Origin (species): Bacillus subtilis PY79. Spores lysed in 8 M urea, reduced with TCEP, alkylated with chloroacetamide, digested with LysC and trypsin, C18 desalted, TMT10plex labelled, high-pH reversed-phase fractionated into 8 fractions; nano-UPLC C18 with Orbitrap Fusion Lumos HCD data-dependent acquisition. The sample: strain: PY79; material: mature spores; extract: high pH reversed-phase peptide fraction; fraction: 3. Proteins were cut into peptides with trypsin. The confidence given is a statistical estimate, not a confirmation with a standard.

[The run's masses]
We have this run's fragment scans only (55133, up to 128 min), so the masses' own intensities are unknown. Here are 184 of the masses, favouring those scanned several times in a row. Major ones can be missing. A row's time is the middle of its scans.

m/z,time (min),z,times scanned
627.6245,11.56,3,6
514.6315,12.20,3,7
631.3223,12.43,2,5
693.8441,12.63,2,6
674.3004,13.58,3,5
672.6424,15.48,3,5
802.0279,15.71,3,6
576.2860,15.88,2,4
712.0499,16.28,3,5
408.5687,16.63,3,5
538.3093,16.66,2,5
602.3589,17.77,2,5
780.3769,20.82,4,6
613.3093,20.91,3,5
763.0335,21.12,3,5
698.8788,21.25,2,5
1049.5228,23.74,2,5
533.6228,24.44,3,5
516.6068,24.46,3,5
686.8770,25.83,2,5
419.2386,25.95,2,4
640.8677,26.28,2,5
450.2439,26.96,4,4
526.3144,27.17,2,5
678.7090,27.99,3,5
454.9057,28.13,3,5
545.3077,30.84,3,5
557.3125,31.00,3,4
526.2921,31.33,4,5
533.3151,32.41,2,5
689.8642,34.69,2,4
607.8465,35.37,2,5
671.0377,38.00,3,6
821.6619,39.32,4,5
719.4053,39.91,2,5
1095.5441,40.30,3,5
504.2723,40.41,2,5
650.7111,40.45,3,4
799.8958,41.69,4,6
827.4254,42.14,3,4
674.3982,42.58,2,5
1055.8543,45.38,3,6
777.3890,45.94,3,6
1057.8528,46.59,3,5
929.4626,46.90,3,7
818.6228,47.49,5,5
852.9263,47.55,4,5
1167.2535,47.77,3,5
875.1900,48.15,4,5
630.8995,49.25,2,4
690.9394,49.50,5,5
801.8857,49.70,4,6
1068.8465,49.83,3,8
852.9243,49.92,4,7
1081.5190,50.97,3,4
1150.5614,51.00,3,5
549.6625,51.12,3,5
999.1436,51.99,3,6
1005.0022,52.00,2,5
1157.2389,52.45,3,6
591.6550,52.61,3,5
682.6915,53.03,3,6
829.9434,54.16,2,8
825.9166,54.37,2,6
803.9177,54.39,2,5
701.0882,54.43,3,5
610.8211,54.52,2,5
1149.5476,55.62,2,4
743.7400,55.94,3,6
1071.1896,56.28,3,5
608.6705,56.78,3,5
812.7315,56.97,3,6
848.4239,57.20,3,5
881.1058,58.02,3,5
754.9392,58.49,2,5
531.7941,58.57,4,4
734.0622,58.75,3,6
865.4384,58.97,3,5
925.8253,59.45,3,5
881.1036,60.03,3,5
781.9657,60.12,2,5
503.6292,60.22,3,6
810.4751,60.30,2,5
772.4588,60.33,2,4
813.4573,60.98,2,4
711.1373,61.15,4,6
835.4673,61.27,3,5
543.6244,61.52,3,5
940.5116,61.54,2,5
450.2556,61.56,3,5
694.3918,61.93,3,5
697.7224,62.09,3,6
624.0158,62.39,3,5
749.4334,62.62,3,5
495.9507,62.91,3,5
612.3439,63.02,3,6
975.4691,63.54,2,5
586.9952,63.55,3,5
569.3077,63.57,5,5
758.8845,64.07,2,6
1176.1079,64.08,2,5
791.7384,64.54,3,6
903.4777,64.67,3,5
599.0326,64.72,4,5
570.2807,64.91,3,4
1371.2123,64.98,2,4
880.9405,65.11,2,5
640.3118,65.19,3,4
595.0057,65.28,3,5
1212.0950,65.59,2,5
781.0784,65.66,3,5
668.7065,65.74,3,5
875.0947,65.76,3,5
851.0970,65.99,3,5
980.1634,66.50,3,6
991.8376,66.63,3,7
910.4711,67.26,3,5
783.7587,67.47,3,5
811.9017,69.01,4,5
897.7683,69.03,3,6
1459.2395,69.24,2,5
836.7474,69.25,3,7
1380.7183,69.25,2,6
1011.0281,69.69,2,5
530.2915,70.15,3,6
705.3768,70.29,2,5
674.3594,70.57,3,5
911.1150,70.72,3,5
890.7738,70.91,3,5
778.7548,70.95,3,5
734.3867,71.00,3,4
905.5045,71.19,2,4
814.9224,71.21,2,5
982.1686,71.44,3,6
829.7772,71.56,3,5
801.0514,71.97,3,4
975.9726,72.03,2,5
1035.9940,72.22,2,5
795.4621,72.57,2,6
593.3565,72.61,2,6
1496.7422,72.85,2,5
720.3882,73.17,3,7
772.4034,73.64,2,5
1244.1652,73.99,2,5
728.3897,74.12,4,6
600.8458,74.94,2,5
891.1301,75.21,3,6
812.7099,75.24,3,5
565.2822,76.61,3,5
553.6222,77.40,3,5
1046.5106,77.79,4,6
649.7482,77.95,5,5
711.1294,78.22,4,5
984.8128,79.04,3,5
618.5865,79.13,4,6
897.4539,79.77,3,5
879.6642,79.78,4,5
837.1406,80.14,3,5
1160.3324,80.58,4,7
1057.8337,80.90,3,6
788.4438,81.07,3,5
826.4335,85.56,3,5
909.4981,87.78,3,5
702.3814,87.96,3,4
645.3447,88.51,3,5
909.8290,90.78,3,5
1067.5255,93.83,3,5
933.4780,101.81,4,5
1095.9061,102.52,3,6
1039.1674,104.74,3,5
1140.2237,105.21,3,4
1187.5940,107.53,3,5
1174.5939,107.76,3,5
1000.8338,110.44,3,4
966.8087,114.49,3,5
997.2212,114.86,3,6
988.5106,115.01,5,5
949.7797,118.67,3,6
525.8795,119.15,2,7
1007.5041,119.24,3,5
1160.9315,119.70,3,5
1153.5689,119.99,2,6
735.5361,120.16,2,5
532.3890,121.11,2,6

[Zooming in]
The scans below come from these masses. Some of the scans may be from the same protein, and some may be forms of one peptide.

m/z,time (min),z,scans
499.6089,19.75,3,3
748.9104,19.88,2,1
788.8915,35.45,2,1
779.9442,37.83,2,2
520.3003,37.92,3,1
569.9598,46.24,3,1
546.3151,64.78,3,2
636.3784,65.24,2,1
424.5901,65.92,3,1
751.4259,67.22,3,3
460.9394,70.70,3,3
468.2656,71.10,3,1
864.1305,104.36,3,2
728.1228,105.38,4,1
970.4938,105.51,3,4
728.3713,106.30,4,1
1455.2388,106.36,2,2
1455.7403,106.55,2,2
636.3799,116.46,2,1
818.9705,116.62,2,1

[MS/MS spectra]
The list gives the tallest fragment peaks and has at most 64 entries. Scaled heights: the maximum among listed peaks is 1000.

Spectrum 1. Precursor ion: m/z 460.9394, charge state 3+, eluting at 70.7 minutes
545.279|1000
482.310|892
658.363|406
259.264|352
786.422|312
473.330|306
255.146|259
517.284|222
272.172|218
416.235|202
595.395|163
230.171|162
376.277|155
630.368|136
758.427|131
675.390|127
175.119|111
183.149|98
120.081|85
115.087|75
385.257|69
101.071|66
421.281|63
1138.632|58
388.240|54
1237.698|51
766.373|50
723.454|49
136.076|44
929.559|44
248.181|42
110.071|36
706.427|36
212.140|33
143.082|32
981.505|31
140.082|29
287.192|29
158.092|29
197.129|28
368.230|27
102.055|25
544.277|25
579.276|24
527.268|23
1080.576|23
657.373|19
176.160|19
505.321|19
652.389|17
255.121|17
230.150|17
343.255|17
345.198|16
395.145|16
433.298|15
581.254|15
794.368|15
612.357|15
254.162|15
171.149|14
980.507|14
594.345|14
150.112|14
Interpretation: [TMT6plex]-GEELQLPLPR - secure
From: Aspartate--tRNA(Asp/Asn) ligase (aspS, O32038)
Fragment assignments: 175.119: y1 | 272.172: y2 | 385.257: y3 | 482.310: y4 | 595.395: y5 | 723.454: y6 | 287.192: b1 | 416.235: b2 | 545.279: b3 | 658.363: b4 | 786.422: b5 | 158.092: y1-NH3 | 254.162: y2-H2O | 255.146: y2-NH3 | 368.230: y3-NH3 | 706.427: y6-NH3 | 527.268: b3-H2O | 388.240: a2 | 517.284: a3 | 630.368: a4 | 758.427: a5 | 421.281: LPLP internal | 101.071: imm Q | 102.055: imm E | 230.171: tag ion

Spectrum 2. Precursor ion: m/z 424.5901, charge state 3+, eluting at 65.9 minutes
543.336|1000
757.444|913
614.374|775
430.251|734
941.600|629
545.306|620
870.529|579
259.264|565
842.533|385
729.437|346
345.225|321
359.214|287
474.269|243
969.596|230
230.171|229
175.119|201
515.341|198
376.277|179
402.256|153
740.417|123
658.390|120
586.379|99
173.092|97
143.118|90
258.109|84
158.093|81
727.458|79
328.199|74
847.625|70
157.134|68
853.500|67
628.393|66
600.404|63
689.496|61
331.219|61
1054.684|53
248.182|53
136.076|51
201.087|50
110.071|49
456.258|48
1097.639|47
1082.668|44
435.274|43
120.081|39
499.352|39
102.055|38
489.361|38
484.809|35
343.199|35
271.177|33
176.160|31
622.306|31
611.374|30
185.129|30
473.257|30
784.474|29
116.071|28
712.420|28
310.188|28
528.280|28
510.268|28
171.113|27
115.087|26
Interpretation: [TMT6plex]-EALAIAEGIR - secure
From: Aspartate--tRNA(Asp/Asn) ligase (aspS, O32038)
Fragment assignments: 175.119: y1 | 345.225: y3 | 474.269: y4 | 545.306: y5 | 658.390: y6 | 359.214: b1 | 430.251: b2 | 543.336: b3 | 614.374: b4 | 727.458: b5 | 1097.639: b9 | 158.093: y1-NH3 | 271.177: y2-NH3 | 328.199: y3-NH3 | 456.258: y4-H2O | 528.280: y5-NH3 | 331.219: a1 | 402.256: a2 | 515.341: a3 | 586.379: a4 | 143.118: GI-CO internal | 157.134: AL-CO internal | 171.113: GI internal | 173.092: AE-CO internal | 185.129: AL internal | 201.087: AE internal | 258.109: AEG internal | 102.055: imm E | 230.171: tag ion

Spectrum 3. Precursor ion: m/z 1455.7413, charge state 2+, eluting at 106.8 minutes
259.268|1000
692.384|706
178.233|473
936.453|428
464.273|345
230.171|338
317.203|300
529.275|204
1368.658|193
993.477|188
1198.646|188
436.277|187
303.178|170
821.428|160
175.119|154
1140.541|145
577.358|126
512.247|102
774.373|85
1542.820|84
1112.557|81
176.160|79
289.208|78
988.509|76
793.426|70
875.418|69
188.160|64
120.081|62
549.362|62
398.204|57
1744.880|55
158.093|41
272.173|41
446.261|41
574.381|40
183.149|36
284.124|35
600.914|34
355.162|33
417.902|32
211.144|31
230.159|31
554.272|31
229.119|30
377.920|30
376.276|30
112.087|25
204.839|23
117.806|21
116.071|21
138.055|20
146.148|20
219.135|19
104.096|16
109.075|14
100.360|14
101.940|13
Interpretation: [TMT6plex]-SFLDEN[Deamidated]GFLDIETPILTGSTPEGAR isolated at M+1 - probable
From: Aspartate--tRNA(Asp/Asn) ligase (aspS, O32038)
Fragment assignments: 175.119: y1 | 303.178: y3 | 529.275: y5 | 774.373: y8 | 875.418: y9 | 988.509: y10 | 1198.646: y12 | 317.203: b1 | 464.273: b2 | 577.358: b3 | 692.384: b4 | 821.428: b5 | 936.453: b6 | 993.477: b7 | 1140.541: b8 | 1368.658: b10 | 158.093: y1-NH3 | 512.247: y5-NH3 | 446.261: b2-H2O | 289.208: a1 | 436.277: a2 | 549.362: a3 | 1112.557: a8 | 183.149: PI-CO internal | 211.144: PI internal | 229.119: LD internal | 284.124: PEG internal | 355.162: PEGA internal | 112.087: imm R-NH3 | 120.081: imm F | 230.171: tag ion

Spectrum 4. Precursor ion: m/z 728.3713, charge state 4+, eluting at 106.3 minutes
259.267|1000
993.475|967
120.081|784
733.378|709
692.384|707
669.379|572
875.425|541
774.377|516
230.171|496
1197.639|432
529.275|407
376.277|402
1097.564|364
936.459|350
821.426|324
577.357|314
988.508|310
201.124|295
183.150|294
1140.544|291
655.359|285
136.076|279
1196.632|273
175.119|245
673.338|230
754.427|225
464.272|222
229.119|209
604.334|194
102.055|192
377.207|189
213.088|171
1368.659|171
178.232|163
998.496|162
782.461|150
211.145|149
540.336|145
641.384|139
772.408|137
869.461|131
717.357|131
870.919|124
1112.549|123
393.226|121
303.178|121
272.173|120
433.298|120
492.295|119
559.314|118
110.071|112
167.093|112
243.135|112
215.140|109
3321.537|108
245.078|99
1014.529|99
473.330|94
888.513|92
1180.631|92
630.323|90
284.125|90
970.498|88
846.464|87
Interpretation: [TMT6plex]-SFLDEN[Deamidated]GFLDIETPILTGSTPEGAR isolated at M+1 - probable
From: Aspartate--tRNA(Asp/Asn) ligase (aspS, O32038)
Fragment assignments: 175.119: y1 | 303.178: y3 | 529.275: y5 | 630.323: y6 | 717.357: y7 | 774.377: y8 | 875.425: y9 | 988.508: y10 | 464.272: b2 | 577.357: b3 | 692.384: b4 | 821.426: b5 | 936.459: b6 | 993.475: b7 | 1140.544: b8 | 1368.659: b10 | 970.498: y10-H2O | 1180.631: y12-H2O | 1112.549: a8 | 183.150: PI-CO internal | 201.124: LD-CO internal | 211.145: PI internal | 215.140: LT internal | 229.119: LD internal | 243.135: IE internal | 245.078: DE internal | 284.125: PEG internal | 102.055: imm E | 120.081: imm F | 230.171: tag ion

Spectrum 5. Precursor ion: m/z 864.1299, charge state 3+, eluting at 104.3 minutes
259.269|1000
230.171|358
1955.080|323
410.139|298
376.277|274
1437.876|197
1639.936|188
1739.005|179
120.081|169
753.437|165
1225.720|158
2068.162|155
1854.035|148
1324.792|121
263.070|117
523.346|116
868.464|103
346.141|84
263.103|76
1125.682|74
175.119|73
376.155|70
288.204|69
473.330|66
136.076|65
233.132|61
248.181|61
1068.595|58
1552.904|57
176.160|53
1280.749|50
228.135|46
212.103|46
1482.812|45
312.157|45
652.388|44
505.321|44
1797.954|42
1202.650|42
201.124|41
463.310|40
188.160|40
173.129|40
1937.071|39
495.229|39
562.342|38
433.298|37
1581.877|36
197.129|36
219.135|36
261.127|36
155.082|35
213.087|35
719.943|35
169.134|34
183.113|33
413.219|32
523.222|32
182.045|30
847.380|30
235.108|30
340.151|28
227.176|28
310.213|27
Interpretation: FDM[Oxidation]LLTDVSDIVK[TMT6plex]DTEFK[TMT6plex] - secure
From: Aspartate--tRNA(Asp/Asn) ligase (aspS, O32038)
Fragment assignments: 376.277: y1 | 523.346: y2 | 652.388: y3 | 753.437: y4 | 868.464: y5 | 1225.720: y6 | 1324.792: y7 | 1437.876: y8 | 1552.904: y9 | 1639.936: y10 | 1739.005: y11 | 1854.035: y12 | 1955.080: y13 | 2068.162: y14 | 263.103: b2 | 410.139: b3 | 523.222: b4 | 1937.071: y13-H2O | 346.141: b3-CH4SO | 235.108: a2 | 495.229: a4 | 227.176: LL internal | 233.132: M[Oxidation]L-CO internal | 261.127: M[Oxidation]L internal | 263.070: DM[Oxidation] internal | 376.155: DM[Oxidation]L internal | 120.081: imm F | 230.171: tag ion

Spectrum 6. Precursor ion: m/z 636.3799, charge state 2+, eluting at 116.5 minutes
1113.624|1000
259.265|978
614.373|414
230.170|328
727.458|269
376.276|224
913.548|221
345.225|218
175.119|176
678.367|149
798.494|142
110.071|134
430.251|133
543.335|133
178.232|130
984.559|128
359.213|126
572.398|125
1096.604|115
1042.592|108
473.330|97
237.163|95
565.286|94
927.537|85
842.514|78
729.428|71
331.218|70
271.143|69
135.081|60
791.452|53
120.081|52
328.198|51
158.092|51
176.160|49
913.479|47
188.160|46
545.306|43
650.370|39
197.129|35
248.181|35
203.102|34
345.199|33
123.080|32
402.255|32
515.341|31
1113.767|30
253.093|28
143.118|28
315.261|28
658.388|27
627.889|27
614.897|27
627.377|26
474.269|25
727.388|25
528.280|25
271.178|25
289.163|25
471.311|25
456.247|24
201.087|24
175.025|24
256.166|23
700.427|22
The same neutral mass as scan 2, at another charge, but 51 min later. Shared peaks include that scan's b3, b4, b5, y1, y3, y4, y5 and y6.
Interpretation: [TMT6plex]-EALAIAEGIR - secure
From: Aspartate--tRNA(Asp/Asn) ligase (aspS, O32038)
Fragment assignments: 175.119: y1 | 345.225: y3 | 474.269: y4 | 545.306: y5 | 658.388: y6 | 729.428: y7 | 842.514: y8 | 913.548: y9 | 359.213: b1 | 430.251: b2 | 543.335: b3 | 614.373: b4 | 727.458: b5 | 798.494: b6 | 927.537: b7 | 984.559: b8 | 158.092: y1-NH3 | 271.178: y2-NH3 | 328.198: y3-NH3 | 528.280: y5-NH3 | 331.218: a1 | 402.255: a2 | 515.341: a3 | 627.377: parent-H2O++ | 256.166: ALA internal | 230.170: tag ion

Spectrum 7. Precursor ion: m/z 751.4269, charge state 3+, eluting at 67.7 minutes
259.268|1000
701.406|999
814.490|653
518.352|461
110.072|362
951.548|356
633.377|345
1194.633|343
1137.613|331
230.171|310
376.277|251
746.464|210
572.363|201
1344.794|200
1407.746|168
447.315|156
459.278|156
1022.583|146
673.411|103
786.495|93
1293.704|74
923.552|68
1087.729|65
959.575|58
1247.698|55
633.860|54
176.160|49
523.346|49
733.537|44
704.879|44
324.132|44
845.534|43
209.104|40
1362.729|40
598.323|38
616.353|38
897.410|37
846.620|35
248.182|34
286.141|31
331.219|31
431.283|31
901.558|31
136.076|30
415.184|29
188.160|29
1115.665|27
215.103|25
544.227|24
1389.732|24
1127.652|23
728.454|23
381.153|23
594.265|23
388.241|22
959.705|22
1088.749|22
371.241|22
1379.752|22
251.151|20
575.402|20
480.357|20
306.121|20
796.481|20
Interpretation: [TMT6plex]-TGAIEIHADGVNVLN[Deamidated]AAK[TMT6plex] - secure
From: Aspartate--tRNA(Asp/Asn) ligase (aspS, O32038)
Fragment assignments: 376.277: y1 | 447.315: y2 | 518.352: y3 | 633.377: y4 | 746.464: y5 | 845.534: y6 | 959.575: y7 | 1115.665: y9 | 331.219: b1 | 388.241: b2 | 459.278: b3 | 572.363: b4 | 701.406: b5 | 814.490: b6 | 951.548: b7 | 1022.583: b8 | 1137.613: b9 | 1194.633: b10 | 1293.704: b11 | 1407.746: b12 | 616.353: y4-NH3 | 796.481: b6-H2O | 1389.732: b12-H2O | 431.283: a3 | 673.411: a5 | 786.495: a6 | 923.552: a7 | 1379.752: a12 | 209.104: HA internal | 251.151: IH internal | 324.132: HAD internal | 381.153: HADG internal | 110.072: imm H | 230.171: tag ion

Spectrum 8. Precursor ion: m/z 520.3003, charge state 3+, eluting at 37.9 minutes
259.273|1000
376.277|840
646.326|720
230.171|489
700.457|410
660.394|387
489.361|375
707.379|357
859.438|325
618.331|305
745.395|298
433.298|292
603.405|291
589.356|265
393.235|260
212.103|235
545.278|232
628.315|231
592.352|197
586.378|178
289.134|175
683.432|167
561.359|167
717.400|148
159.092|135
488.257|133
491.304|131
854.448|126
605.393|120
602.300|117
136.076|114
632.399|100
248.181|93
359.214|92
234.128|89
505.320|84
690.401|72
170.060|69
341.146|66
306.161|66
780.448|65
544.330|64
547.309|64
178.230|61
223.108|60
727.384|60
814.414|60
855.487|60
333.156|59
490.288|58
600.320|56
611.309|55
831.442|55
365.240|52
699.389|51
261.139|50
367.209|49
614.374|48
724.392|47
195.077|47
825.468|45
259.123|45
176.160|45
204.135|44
Interpretation: [TMT6plex]-EEGTVNPNLK[TMT6plex] - secure
From: Aspartate--tRNA(Asp/Asn) ligase (aspS, O32038)
Fragment assignments: 376.277: y1 | 489.361: y2 | 603.405: y3 | 700.457: y4 | 359.214: b1 | 488.257: b2 | 545.278: b3 | 646.326: b4 | 745.395: b5 | 859.438: b6 | 586.378: y3-NH3 | 683.432: y4-NH3 | 628.315: b4-H2O | 727.384: b5-H2O | 618.331: a4 | 717.400: a5 | 831.442: a6 | 230.171: tag ion
Likely interfering peptide: [TMT6plex]-YPVAPNEQGK[TMT6plex] (3+, m/z 520.96): 433.298: y2 | 490.288: b2 | 561.359: y3 | 589.356: b3 | 660.394: b4 | 690.401: y4

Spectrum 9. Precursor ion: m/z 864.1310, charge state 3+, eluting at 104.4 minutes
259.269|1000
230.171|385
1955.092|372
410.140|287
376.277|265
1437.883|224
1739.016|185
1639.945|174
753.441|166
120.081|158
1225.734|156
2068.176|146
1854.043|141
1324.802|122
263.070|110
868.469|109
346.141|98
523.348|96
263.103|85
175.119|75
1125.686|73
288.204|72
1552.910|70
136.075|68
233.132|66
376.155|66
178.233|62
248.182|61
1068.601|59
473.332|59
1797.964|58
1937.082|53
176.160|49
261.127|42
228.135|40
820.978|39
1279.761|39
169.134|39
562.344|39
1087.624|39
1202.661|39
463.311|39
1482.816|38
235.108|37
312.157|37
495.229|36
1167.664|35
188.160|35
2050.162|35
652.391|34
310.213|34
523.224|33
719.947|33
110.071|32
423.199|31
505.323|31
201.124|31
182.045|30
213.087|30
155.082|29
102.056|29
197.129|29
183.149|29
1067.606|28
Same precursor as scan 5 and at about the same time. Recurring here: that scan's y7, y8, y9, y10, y11, y12, y13 and y14.
Interpretation: FDM[Oxidation]LLTDVSDIVK[TMT6plex]DTEFK[TMT6plex] - secure
From: Aspartate--tRNA(Asp/Asn) ligase (aspS, O32038)
Fragment assignments: 376.277: y1 | 523.348: y2 | 652.391: y3 | 753.441: y4 | 868.469: y5 | 1225.734: y6 | 1324.802: y7 | 1437.883: y8 | 1552.910: y9 | 1639.945: y10 | 1739.016: y11 | 1854.043: y12 | 1955.092: y13 | 2068.176: y14 | 263.103: b2 | 410.140: b3 | 523.224: b4 | 1937.082: y13-H2O | 2050.162: y14-H2O | 346.141: b3-CH4SO | 235.108: a2 | 495.229: a4 | 233.132: M[Oxidation]L-CO internal | 261.127: M[Oxidation]L internal | 263.070: DM[Oxidation] internal | 376.155: DM[Oxidation]L internal | 102.056: imm E | 120.081: imm F | 230.171: tag ion

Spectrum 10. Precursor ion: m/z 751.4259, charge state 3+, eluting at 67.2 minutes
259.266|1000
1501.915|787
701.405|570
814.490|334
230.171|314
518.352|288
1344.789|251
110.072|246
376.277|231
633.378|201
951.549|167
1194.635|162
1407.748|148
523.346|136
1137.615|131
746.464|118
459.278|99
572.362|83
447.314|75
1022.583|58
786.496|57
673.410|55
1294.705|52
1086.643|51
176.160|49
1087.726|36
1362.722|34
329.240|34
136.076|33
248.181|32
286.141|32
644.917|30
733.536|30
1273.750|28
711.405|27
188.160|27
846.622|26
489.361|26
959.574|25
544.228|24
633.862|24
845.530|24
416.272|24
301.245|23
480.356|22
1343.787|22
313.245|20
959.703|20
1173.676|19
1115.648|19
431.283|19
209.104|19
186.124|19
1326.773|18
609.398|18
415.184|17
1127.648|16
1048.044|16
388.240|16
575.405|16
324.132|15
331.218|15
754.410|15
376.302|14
The same precursor as scan 7. Recurring here: that scan's b12, y1, y2, y3, y4, y5, y6 and y7.
Interpretation: [TMT6plex]-TGAIEIHADGVNVLN[Deamidated]AAK[TMT6plex] - secure
From: Aspartate--tRNA(Asp/Asn) ligase (aspS, O32038)
Fragment assignments: 376.277: y1 | 447.314: y2 | 518.352: y3 | 633.378: y4 | 746.464: y5 | 845.530: y6 | 959.574: y7 | 331.218: b1 | 388.240: b2 | 459.278: b3 | 572.362: b4 | 701.405: b5 | 814.490: b6 | 951.549: b7 | 1022.583: b8 | 1137.615: b9 | 1194.635: b10 | 1407.748: b12 | 431.283: a3 | 673.410: a5 | 786.496: a6 | 209.104: HA internal | 324.132: HAD internal | 110.072: imm H | 230.171: tag ion

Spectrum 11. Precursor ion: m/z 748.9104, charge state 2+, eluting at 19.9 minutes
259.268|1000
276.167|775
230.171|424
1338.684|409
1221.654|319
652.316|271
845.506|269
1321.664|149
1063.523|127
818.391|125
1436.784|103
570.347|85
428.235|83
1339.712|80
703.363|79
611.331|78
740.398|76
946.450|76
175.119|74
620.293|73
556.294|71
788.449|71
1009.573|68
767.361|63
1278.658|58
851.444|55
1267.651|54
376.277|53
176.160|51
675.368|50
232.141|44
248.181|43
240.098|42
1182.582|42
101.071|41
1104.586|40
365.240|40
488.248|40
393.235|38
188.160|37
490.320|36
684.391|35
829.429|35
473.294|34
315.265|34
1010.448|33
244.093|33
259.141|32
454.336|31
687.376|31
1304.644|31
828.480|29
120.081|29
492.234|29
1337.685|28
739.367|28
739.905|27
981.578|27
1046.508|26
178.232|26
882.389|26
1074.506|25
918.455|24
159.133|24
Interpretation: [TMT6plex]-YGSDK[TMT6plex]PDTR - secure
From: Aspartate--tRNA(Asp/Asn) ligase (aspS, O32038)
Fragment assignments: 175.119: y1 | 276.167: y2 | 488.248: y4 | 845.506: y5 | 1104.586: y8 | 393.235: b1 | 652.316: b4 | 1009.573: b5 | 1221.654: b7 | 611.331: b7++ | 259.141: y2-NH3 | 828.480: y5-NH3 | 365.240: a1 | 981.578: a5 | 739.905: parent-H2O++ | 740.398: parent-NH3++ | 570.347: DK[TMT6plex]P internal | 230.171: tag ion

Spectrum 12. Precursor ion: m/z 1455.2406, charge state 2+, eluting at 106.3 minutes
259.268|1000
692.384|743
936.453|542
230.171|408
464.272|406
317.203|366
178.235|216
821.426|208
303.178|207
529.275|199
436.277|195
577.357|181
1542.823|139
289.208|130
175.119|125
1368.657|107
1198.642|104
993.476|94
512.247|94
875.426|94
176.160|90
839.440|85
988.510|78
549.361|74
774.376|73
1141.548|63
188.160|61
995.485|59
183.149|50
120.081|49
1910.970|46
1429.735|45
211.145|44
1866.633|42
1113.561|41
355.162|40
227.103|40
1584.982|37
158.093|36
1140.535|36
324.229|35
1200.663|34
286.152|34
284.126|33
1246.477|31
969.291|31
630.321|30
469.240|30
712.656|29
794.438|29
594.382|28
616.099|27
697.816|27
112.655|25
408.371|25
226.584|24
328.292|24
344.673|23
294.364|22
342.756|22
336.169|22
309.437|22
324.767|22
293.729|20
Interpretation: [TMT6plex]-SFLDEN[Deamidated]GFLDIETPILTGSTPEGAR - secure
From: Aspartate--tRNA(Asp/Asn) ligase (aspS, O32038)
Fragment assignments: 175.119: y1 | 303.178: y3 | 529.275: y5 | 630.321: y6 | 774.376: y8 | 875.426: y9 | 988.510: y10 | 1198.642: y12 | 317.203: b1 | 464.272: b2 | 577.357: b3 | 692.384: b4 | 821.426: b5 | 936.453: b6 | 993.476: b7 | 1140.535: b8 | 1368.657: b10 | 158.093: y1-NH3 | 286.152: y3-NH3 | 512.247: y5-NH3 | 289.208: a1 | 436.277: a2 | 549.361: a3 | 183.149: PI-CO internal | 211.145: PI internal | 227.103: PE internal | 284.126: PEG internal | 324.229: PIL internal | 355.162: PEGA internal | 120.081: imm F | 230.171: tag ion

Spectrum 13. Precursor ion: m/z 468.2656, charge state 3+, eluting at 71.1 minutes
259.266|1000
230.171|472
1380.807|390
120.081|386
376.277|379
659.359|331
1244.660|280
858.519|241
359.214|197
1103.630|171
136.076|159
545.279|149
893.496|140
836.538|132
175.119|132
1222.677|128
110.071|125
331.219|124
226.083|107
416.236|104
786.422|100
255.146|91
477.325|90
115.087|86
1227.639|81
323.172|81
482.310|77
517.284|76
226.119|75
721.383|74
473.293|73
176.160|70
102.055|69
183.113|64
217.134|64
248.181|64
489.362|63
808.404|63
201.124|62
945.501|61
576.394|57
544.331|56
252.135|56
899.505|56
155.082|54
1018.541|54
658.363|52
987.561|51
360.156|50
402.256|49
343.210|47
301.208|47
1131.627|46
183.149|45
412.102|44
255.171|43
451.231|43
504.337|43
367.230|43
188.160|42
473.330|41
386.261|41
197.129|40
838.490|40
Interpretation: no confident match

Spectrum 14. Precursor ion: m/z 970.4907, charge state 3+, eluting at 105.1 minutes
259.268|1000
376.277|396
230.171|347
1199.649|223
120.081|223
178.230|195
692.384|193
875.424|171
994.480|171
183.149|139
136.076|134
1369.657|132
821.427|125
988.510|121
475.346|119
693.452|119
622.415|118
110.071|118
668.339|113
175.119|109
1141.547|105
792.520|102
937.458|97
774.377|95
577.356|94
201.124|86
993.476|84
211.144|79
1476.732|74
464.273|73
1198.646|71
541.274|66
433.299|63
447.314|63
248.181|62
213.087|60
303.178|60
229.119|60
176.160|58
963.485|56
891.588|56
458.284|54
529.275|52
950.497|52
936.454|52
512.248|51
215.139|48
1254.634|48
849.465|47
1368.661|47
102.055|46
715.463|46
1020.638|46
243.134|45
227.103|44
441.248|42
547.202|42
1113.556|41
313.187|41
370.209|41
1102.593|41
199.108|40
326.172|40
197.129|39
Same neutral mass as scan 12, at another charge. Recurring here: that scan's b10, y1, y3, y5, y8, y9, y10 and y12.
Interpretation: [TMT6plex]-SFLDEN[Deamidated]GFLDIETPILTGSTPEGAR - secure
From: Aspartate--tRNA(Asp/Asn) ligase (aspS, O32038)
Fragment assignments: 175.119: y1 | 303.178: y3 | 529.275: y5 | 774.377: y8 | 875.424: y9 | 988.510: y10 | 1198.646: y12 | 464.273: b2 | 577.356: b3 | 692.384: b4 | 821.427: b5 | 936.454: b6 | 993.476: b7 | 1368.661: b10 | 512.248: y5-NH3 | 950.497: y18-NH3++ | 102.055: imm E | 120.081: imm F | 230.171: tag ion

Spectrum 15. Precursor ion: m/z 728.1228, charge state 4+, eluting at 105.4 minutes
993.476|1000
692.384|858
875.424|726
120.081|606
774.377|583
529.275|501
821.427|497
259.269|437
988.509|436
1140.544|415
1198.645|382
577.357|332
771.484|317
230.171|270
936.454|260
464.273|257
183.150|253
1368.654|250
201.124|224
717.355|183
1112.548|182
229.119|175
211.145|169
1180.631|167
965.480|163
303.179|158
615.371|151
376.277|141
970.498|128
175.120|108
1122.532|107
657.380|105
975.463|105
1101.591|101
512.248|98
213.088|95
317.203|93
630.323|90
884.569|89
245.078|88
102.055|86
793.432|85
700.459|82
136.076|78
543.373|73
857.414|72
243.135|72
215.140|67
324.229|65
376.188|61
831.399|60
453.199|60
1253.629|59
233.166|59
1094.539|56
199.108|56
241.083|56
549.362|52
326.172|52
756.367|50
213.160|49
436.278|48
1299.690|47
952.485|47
Same neutral mass as scan 12, at another charge. Shared peaks include that scan's y1, y3, y5, y6, y8, y9, y10 and y12.
Interpretation: [TMT6plex]-SFLDEN[Deamidated]GFLDIETPILTGSTPEGAR - secure
From: Aspartate--tRNA(Asp/Asn) ligase (aspS, O32038)
Fragment assignments: 175.120: y1 | 303.179: y3 | 529.275: y5 | 630.323: y6 | 717.355: y7 | 774.377: y8 | 875.424: y9 | 988.509: y10 | 1101.591: y11 | 1198.645: y12 | 1299.690: y13 | 317.203: b1 | 464.273: b2 | 577.357: b3 | 692.384: b4 | 821.427: b5 | 936.454: b6 | 993.476: b7 | 1140.544: b8 | 1253.629: b9 | 1368.654: b10 | 512.248: y5-NH3 | 756.367: y8-H2O | 857.414: y9-H2O | 970.498: y10-H2O | 1180.631: y12-H2O | 975.463: b7-H2O | 1122.532: b8-H2O | 436.278: a2 | 549.362: a3 | 793.432: a5 | 965.480: a7 | 1112.548: a8 | 183.150: PI-CO internal | 199.108: TP internal | 201.124: LD-CO internal | 211.145: PI internal | 215.140: LT internal | 229.119: LD internal | 243.135: IE internal | 245.078: DE internal | 324.229: PIL internal | 376.188: FLD internal | 102.055: imm E | 120.081: imm F | 230.171: tag ion

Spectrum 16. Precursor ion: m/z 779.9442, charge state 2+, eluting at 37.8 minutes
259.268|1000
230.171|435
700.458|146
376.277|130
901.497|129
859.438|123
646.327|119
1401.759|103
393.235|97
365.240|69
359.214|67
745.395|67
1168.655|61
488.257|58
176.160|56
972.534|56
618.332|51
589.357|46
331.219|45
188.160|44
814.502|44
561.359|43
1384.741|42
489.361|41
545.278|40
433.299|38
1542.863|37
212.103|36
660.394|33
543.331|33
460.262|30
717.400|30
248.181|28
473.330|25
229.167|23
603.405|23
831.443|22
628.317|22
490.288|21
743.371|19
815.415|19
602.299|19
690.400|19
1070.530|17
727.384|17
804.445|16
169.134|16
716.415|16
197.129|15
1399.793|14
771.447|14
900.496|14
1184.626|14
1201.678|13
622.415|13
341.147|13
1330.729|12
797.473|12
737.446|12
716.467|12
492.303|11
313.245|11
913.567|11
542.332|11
The same neutral mass as scan 8, at another charge and at about the same time. Recurring here: that scan's b3, b4, b5, b6, y1, y2, y3 and y4.
Interpretation: [TMT6plex]-EEGTVNPNLK[TMT6plex] - secure
From: Aspartate--tRNA(Asp/Asn) ligase (aspS, O32038)
Fragment assignments: 376.277: y1 | 489.361: y2 | 603.405: y3 | 700.458: y4 | 814.502: y5 | 913.567: y6 | 359.214: b1 | 488.257: b2 | 545.278: b3 | 646.327: b4 | 745.395: b5 | 859.438: b6 | 1070.530: b8 | 797.473: y5-NH3 | 628.317: b4-H2O | 727.384: b5-H2O | 331.219: a1 | 460.262: a2 | 618.332: a4 | 717.400: a5 | 831.443: a6 | 230.171: tag ion
Likely interfering peptide: [TMT6plex]-YPVAPNEQGK[TMT6plex] (2+, m/z 780.94): 433.299: y2 | 490.288: b2 | 561.359: y3 | 589.357: b3 | 660.394: b4 | 690.400: y4 | 804.445: y5 | 901.497: y6 | 972.534: y7 | 1168.655: y9

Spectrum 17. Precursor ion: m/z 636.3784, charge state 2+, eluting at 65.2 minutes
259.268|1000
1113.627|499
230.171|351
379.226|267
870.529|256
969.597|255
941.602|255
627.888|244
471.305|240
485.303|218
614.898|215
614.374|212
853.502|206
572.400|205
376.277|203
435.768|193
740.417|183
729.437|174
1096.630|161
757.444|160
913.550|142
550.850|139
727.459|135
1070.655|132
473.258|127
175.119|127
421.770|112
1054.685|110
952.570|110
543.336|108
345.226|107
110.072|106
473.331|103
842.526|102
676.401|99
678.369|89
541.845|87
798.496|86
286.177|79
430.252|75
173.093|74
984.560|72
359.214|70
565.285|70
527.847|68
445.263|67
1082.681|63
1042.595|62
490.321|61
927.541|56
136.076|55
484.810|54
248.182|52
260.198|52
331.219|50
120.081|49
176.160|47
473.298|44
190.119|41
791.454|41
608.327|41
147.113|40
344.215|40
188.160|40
The same precursor as scan 6, but 51 min earlier. Recurring here: scan 6's b4, b5, b6, b7, b8, y1, y3 and y9.
Interpretation: [TMT6plex]-EALAIAEGIR - secure
From: Aspartate--tRNA(Asp/Asn) ligase (aspS, O32038)
Fragment assignments: 175.119: y1 | 345.226: y3 | 913.550: y9 | 359.214: b1 | 430.252: b2 | 543.336: b3 | 614.374: b4 | 727.459: b5 | 798.496: b6 | 927.541: b7 | 984.560: b8 | 331.219: a1 | 230.171: tag ion

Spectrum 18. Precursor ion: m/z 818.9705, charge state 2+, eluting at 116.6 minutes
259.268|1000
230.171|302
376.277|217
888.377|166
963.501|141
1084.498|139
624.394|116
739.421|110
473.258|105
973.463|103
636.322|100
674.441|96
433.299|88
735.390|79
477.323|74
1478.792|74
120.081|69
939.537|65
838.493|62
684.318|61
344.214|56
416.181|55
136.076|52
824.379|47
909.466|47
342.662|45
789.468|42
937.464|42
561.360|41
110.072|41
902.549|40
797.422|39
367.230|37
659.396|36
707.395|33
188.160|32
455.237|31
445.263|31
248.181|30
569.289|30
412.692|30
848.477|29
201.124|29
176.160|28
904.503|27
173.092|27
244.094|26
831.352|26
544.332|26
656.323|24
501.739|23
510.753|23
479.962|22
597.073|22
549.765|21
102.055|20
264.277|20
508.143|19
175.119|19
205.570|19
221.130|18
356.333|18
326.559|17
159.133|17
Interpretation: [TMT6plex]-NEYVLDIQGK[TMT6plex] - secure
From: Aspartate--tRNA(Asp/Asn) ligase (aspS, O32038)
Fragment assignments: 376.277: y1 | 433.299: y2 | 561.360: y3 | 674.441: y4 | 789.468: y5 | 902.549: y6 | 344.214: b1 | 473.258: b2 | 636.322: b3 | 735.390: b4 | 848.477: b5 | 963.501: b6 | 544.332: y3-NH3 | 445.263: a2 | 707.395: a4 | 102.055: imm E | 136.076: imm Y | 230.171: tag ion

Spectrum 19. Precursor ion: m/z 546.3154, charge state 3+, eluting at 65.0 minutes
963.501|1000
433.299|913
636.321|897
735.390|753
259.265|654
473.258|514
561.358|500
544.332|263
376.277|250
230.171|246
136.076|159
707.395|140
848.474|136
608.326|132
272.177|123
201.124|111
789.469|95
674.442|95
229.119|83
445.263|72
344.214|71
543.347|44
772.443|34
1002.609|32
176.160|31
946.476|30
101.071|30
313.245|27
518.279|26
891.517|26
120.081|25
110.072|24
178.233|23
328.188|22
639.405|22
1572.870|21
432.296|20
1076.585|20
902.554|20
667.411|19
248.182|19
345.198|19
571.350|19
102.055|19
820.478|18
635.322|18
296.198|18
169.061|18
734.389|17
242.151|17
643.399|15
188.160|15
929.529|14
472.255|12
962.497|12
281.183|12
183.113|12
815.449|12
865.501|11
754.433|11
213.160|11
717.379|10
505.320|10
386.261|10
Same neutral mass as scan 18, at another charge, but 52 min earlier. Shared peaks include that scan's b5, b6, y1, y2, y3, y4, y5 and y6.
Interpretation: [TMT6plex]-NEYVLDIQGK[TMT6plex] - secure
From: Aspartate--tRNA(Asp/Asn) ligase (aspS, O32038)
Fragment assignments: 376.277: y1 | 433.299: y2 | 561.358: y3 | 281.183: y3++ | 674.442: y4 | 789.469: y5 | 902.554: y6 | 344.214: b1 | 473.258: b2 | 636.321: b3 | 735.390: b4 | 848.474: b5 | 963.501: b6 | 1076.585: b7 | 543.347: y3-H2O | 544.332: y3-NH3 | 772.443: y5-NH3 | 717.379: b4-H2O | 946.476: b6-NH3 | 445.263: a2 | 608.326: a3 | 707.395: a4 | 820.478: a5 | 201.124: LD-CO internal | 213.160: VL internal | 229.119: LD internal | 242.151: IQ internal | 328.188: VLD internal | 101.071: imm Q | 102.055: imm E | 136.076: imm Y | 230.171: tag ion

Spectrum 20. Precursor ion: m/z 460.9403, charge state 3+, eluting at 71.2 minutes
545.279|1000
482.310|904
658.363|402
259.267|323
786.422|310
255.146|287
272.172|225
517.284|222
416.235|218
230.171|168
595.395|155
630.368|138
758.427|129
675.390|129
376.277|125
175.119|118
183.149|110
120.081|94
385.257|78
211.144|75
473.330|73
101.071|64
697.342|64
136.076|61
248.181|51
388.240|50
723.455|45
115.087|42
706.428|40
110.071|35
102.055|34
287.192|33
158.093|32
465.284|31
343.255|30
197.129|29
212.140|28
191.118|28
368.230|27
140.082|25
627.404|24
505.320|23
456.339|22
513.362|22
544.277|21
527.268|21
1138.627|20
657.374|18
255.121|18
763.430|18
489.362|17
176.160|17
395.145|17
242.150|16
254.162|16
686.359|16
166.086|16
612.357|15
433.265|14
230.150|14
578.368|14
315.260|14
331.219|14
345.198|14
Same precursor as scan 1. Shared peaks include that scan's b4, b5, y1, y2, y3, y4, y5 and y6.
Interpretation: [TMT6plex]-GEELQLPLPR - secure
From: Aspartate--tRNA(Asp/Asn) ligase (aspS, O32038)
Fragment assignments: 175.119: y1 | 272.172: y2 | 385.257: y3 | 482.310: y4 | 595.395: y5 | 723.455: y6 | 287.192: b1 | 416.235: b2 | 545.279: b3 | 658.363: b4 | 786.422: b5 | 158.093: y1-NH3 | 254.162: y2-H2O | 255.146: y2-NH3 | 368.230: y3-NH3 | 465.284: y4-NH3 | 578.368: y5-NH3 | 706.428: y6-NH3 | 527.268: b3-H2O | 388.240: a2 | 517.284: a3 | 630.368: a4 | 758.427: a5 | 183.149: LP-CO internal | 211.144: LP internal | 242.150: LQ internal | 101.071: imm Q | 102.055: imm E | 230.171: tag ion

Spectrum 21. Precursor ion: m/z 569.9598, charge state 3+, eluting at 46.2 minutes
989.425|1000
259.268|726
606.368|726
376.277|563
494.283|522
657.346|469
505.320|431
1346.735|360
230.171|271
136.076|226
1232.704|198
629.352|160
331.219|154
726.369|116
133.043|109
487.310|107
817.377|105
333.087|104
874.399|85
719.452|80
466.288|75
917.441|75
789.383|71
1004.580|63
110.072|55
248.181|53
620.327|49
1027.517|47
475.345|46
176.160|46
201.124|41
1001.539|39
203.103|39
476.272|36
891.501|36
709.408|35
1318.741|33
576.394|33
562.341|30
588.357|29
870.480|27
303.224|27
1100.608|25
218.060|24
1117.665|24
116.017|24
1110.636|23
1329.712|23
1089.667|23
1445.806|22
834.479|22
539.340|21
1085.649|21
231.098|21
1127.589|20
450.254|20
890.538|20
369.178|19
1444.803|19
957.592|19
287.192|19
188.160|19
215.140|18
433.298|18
Interpretation: [TMT6plex]-TYYC[Carbamidomethyl]GDITEK[TMT6plex] - secure
From: Aspartate--tRNA(Asp/Asn) ligase (aspS, O32038)
Fragment assignments: 376.277: y1 | 505.320: y2 | 606.368: y3 | 719.452: y4 | 834.479: y5 | 891.501: y6 | 331.219: b1 | 494.283: b2 | 657.346: b3 | 817.377: b4 | 874.399: b5 | 989.425: b6 | 487.310: y2-H2O | 588.357: y3-H2O | 476.272: b2-H2O | 303.224: a1 | 466.288: a2 | 629.352: a3 | 789.383: a4 | 203.103: TE-CO internal | 215.140: IT internal | 218.060: C[Carbamidomethyl]G internal | 231.098: TE internal | 333.087: C[Carbamidomethyl]GD internal | 133.043: imm C(cam) | 136.076: imm Y | 230.171: tag ion

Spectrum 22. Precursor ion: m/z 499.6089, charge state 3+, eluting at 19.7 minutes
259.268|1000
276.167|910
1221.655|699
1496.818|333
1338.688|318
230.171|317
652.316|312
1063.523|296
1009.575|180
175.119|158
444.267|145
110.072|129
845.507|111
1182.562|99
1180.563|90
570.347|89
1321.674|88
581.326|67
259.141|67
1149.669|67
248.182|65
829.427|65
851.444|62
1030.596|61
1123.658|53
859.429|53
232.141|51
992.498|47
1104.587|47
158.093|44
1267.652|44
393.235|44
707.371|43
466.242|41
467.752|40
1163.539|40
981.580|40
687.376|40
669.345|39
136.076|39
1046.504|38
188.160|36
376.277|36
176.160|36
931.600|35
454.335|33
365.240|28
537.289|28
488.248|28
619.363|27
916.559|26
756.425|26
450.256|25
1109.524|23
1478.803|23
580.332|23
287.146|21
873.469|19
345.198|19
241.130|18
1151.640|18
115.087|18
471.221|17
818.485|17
Same neutral mass as scan 11, at another charge and at about the same time. Recurring here: that scan's b4, b5, b7, y1, y2, y4, y5 and y8.
Interpretation: [TMT6plex]-YGSDK[TMT6plex]PDTR - secure
From: Aspartate--tRNA(Asp/Asn) ligase (aspS, O32038)
Fragment assignments: 175.119: y1 | 276.167: y2 | 488.248: y4 | 845.507: y5 | 1104.587: y8 | 393.235: b1 | 450.256: b2 | 537.289: b3 | 652.316: b4 | 1009.575: b5 | 1221.655: b7 | 158.093: y1-NH3 | 259.141: y2-NH3 | 471.221: y4-NH3 | 365.240: a1 | 981.580: a5 | 1496.818: parent | 570.347: DK[TMT6plex]P internal | 136.076: imm Y | 230.171: tag ion

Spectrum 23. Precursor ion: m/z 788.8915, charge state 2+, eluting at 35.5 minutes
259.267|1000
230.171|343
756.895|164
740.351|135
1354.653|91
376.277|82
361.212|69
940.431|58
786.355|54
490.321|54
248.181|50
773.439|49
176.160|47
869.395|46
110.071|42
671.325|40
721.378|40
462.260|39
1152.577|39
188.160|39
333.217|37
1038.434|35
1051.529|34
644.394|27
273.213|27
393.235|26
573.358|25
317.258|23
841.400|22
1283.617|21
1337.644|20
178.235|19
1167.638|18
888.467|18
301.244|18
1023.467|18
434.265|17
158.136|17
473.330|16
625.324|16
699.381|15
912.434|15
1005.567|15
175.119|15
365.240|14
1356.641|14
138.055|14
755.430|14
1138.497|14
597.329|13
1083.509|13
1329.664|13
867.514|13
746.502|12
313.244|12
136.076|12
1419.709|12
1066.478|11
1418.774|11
Interpretation: [TMT6plex]-MTYDEAM[Oxidation]NK[TMT6plex] - secure
From: Aspartate--tRNA(Asp/Asn) ligase (aspS, O32038)
Fragment assignments: 376.277: y1 | 490.321: y2 | 361.212: b1 | 462.260: b2 | 625.324: b3 | 740.351: b4 | 869.395: b5 | 940.431: b6 | 573.358: y3-CH4SO | 644.394: y4-CH4SO | 773.439: y5-CH4SO | 888.467: y6-CH4SO | 1051.529: y7-CH4SO | 1152.577: y8-CH4SO | 1023.467: b7-CH4SO | 333.217: a1 | 434.265: a2 | 597.329: a3 | 841.400: a5 | 912.434: a6 | 756.895: parent-CH4SO++ | 136.076: imm Y | 230.171: tag ion

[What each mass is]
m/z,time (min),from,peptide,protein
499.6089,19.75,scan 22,[TMT6plex]-YGSDK[TMT6plex]PDTR,aspS
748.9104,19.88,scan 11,[TMT6plex]-YGSDK[TMT6plex]PDTR,aspS
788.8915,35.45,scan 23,[TMT6plex]-MTYDEAM[Oxidation]NK[TMT6plex],aspS
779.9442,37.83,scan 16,[TMT6plex]-EEGTVNPNLK[TMT6plex],aspS
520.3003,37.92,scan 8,[TMT6plex]-EEGTVNPNLK[TMT6plex],aspS
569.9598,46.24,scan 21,[TMT6plex]-TYYC[Carbamidomethyl]GDITEK[TMT6plex],aspS
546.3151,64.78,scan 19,[TMT6plex]-NEYVLDIQGK[TMT6plex],aspS
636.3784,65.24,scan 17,[TMT6plex]-EALAIAEGIR,aspS
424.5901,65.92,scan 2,[TMT6plex]-EALAIAEGIR,aspS
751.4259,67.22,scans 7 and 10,[TMT6plex]-TGAIEIHADGVNVLN[Deamidated]AAK[TMT6plex],aspS
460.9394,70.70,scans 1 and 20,[TMT6plex]-GEELQLPLPR,aspS
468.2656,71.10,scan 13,not assigned,-
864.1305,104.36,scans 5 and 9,FDM[Oxidation]LLTDVSDIVK[TMT6plex]DTEFK[TMT6plex],aspS
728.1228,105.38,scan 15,[TMT6plex]-SFLDEN[Deamidated]GFLDIETPILTGSTPEGAR,aspS
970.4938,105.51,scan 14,[TMT6plex]-SFLDEN[Deamidated]GFLDIETPILTGSTPEGAR,aspS
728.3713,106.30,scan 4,[TMT6plex]-SFLDEN[Deamidated]GFLDIETPILTGSTPEGAR isolated at M+1,aspS
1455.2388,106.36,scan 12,[TMT6plex]-SFLDEN[Deamidated]GFLDIETPILTGSTPEGAR,aspS
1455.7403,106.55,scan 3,[TMT6plex]-SFLDEN[Deamidated]GFLDIETPILTGSTPEGAR isolated at M+1,aspS
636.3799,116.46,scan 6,[TMT6plex]-EALAIAEGIR,aspS
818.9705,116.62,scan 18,[TMT6plex]-NEYVLDIQGK[TMT6plex],aspS

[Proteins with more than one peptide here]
- Scans 1, 2, 3, 4, 5, 6, 7, 8, 9, 10, 11, 12, 14, 15, 16, 17, 18, 19, 20, 21, 22 and 23: 10 peptides of Aspartate--tRNA(Asp/Asn) ligase (aspS, O32038). These scans cover residues 5-14, 58-77, 82-109, 156-180 and 267-312 of its 592 residues.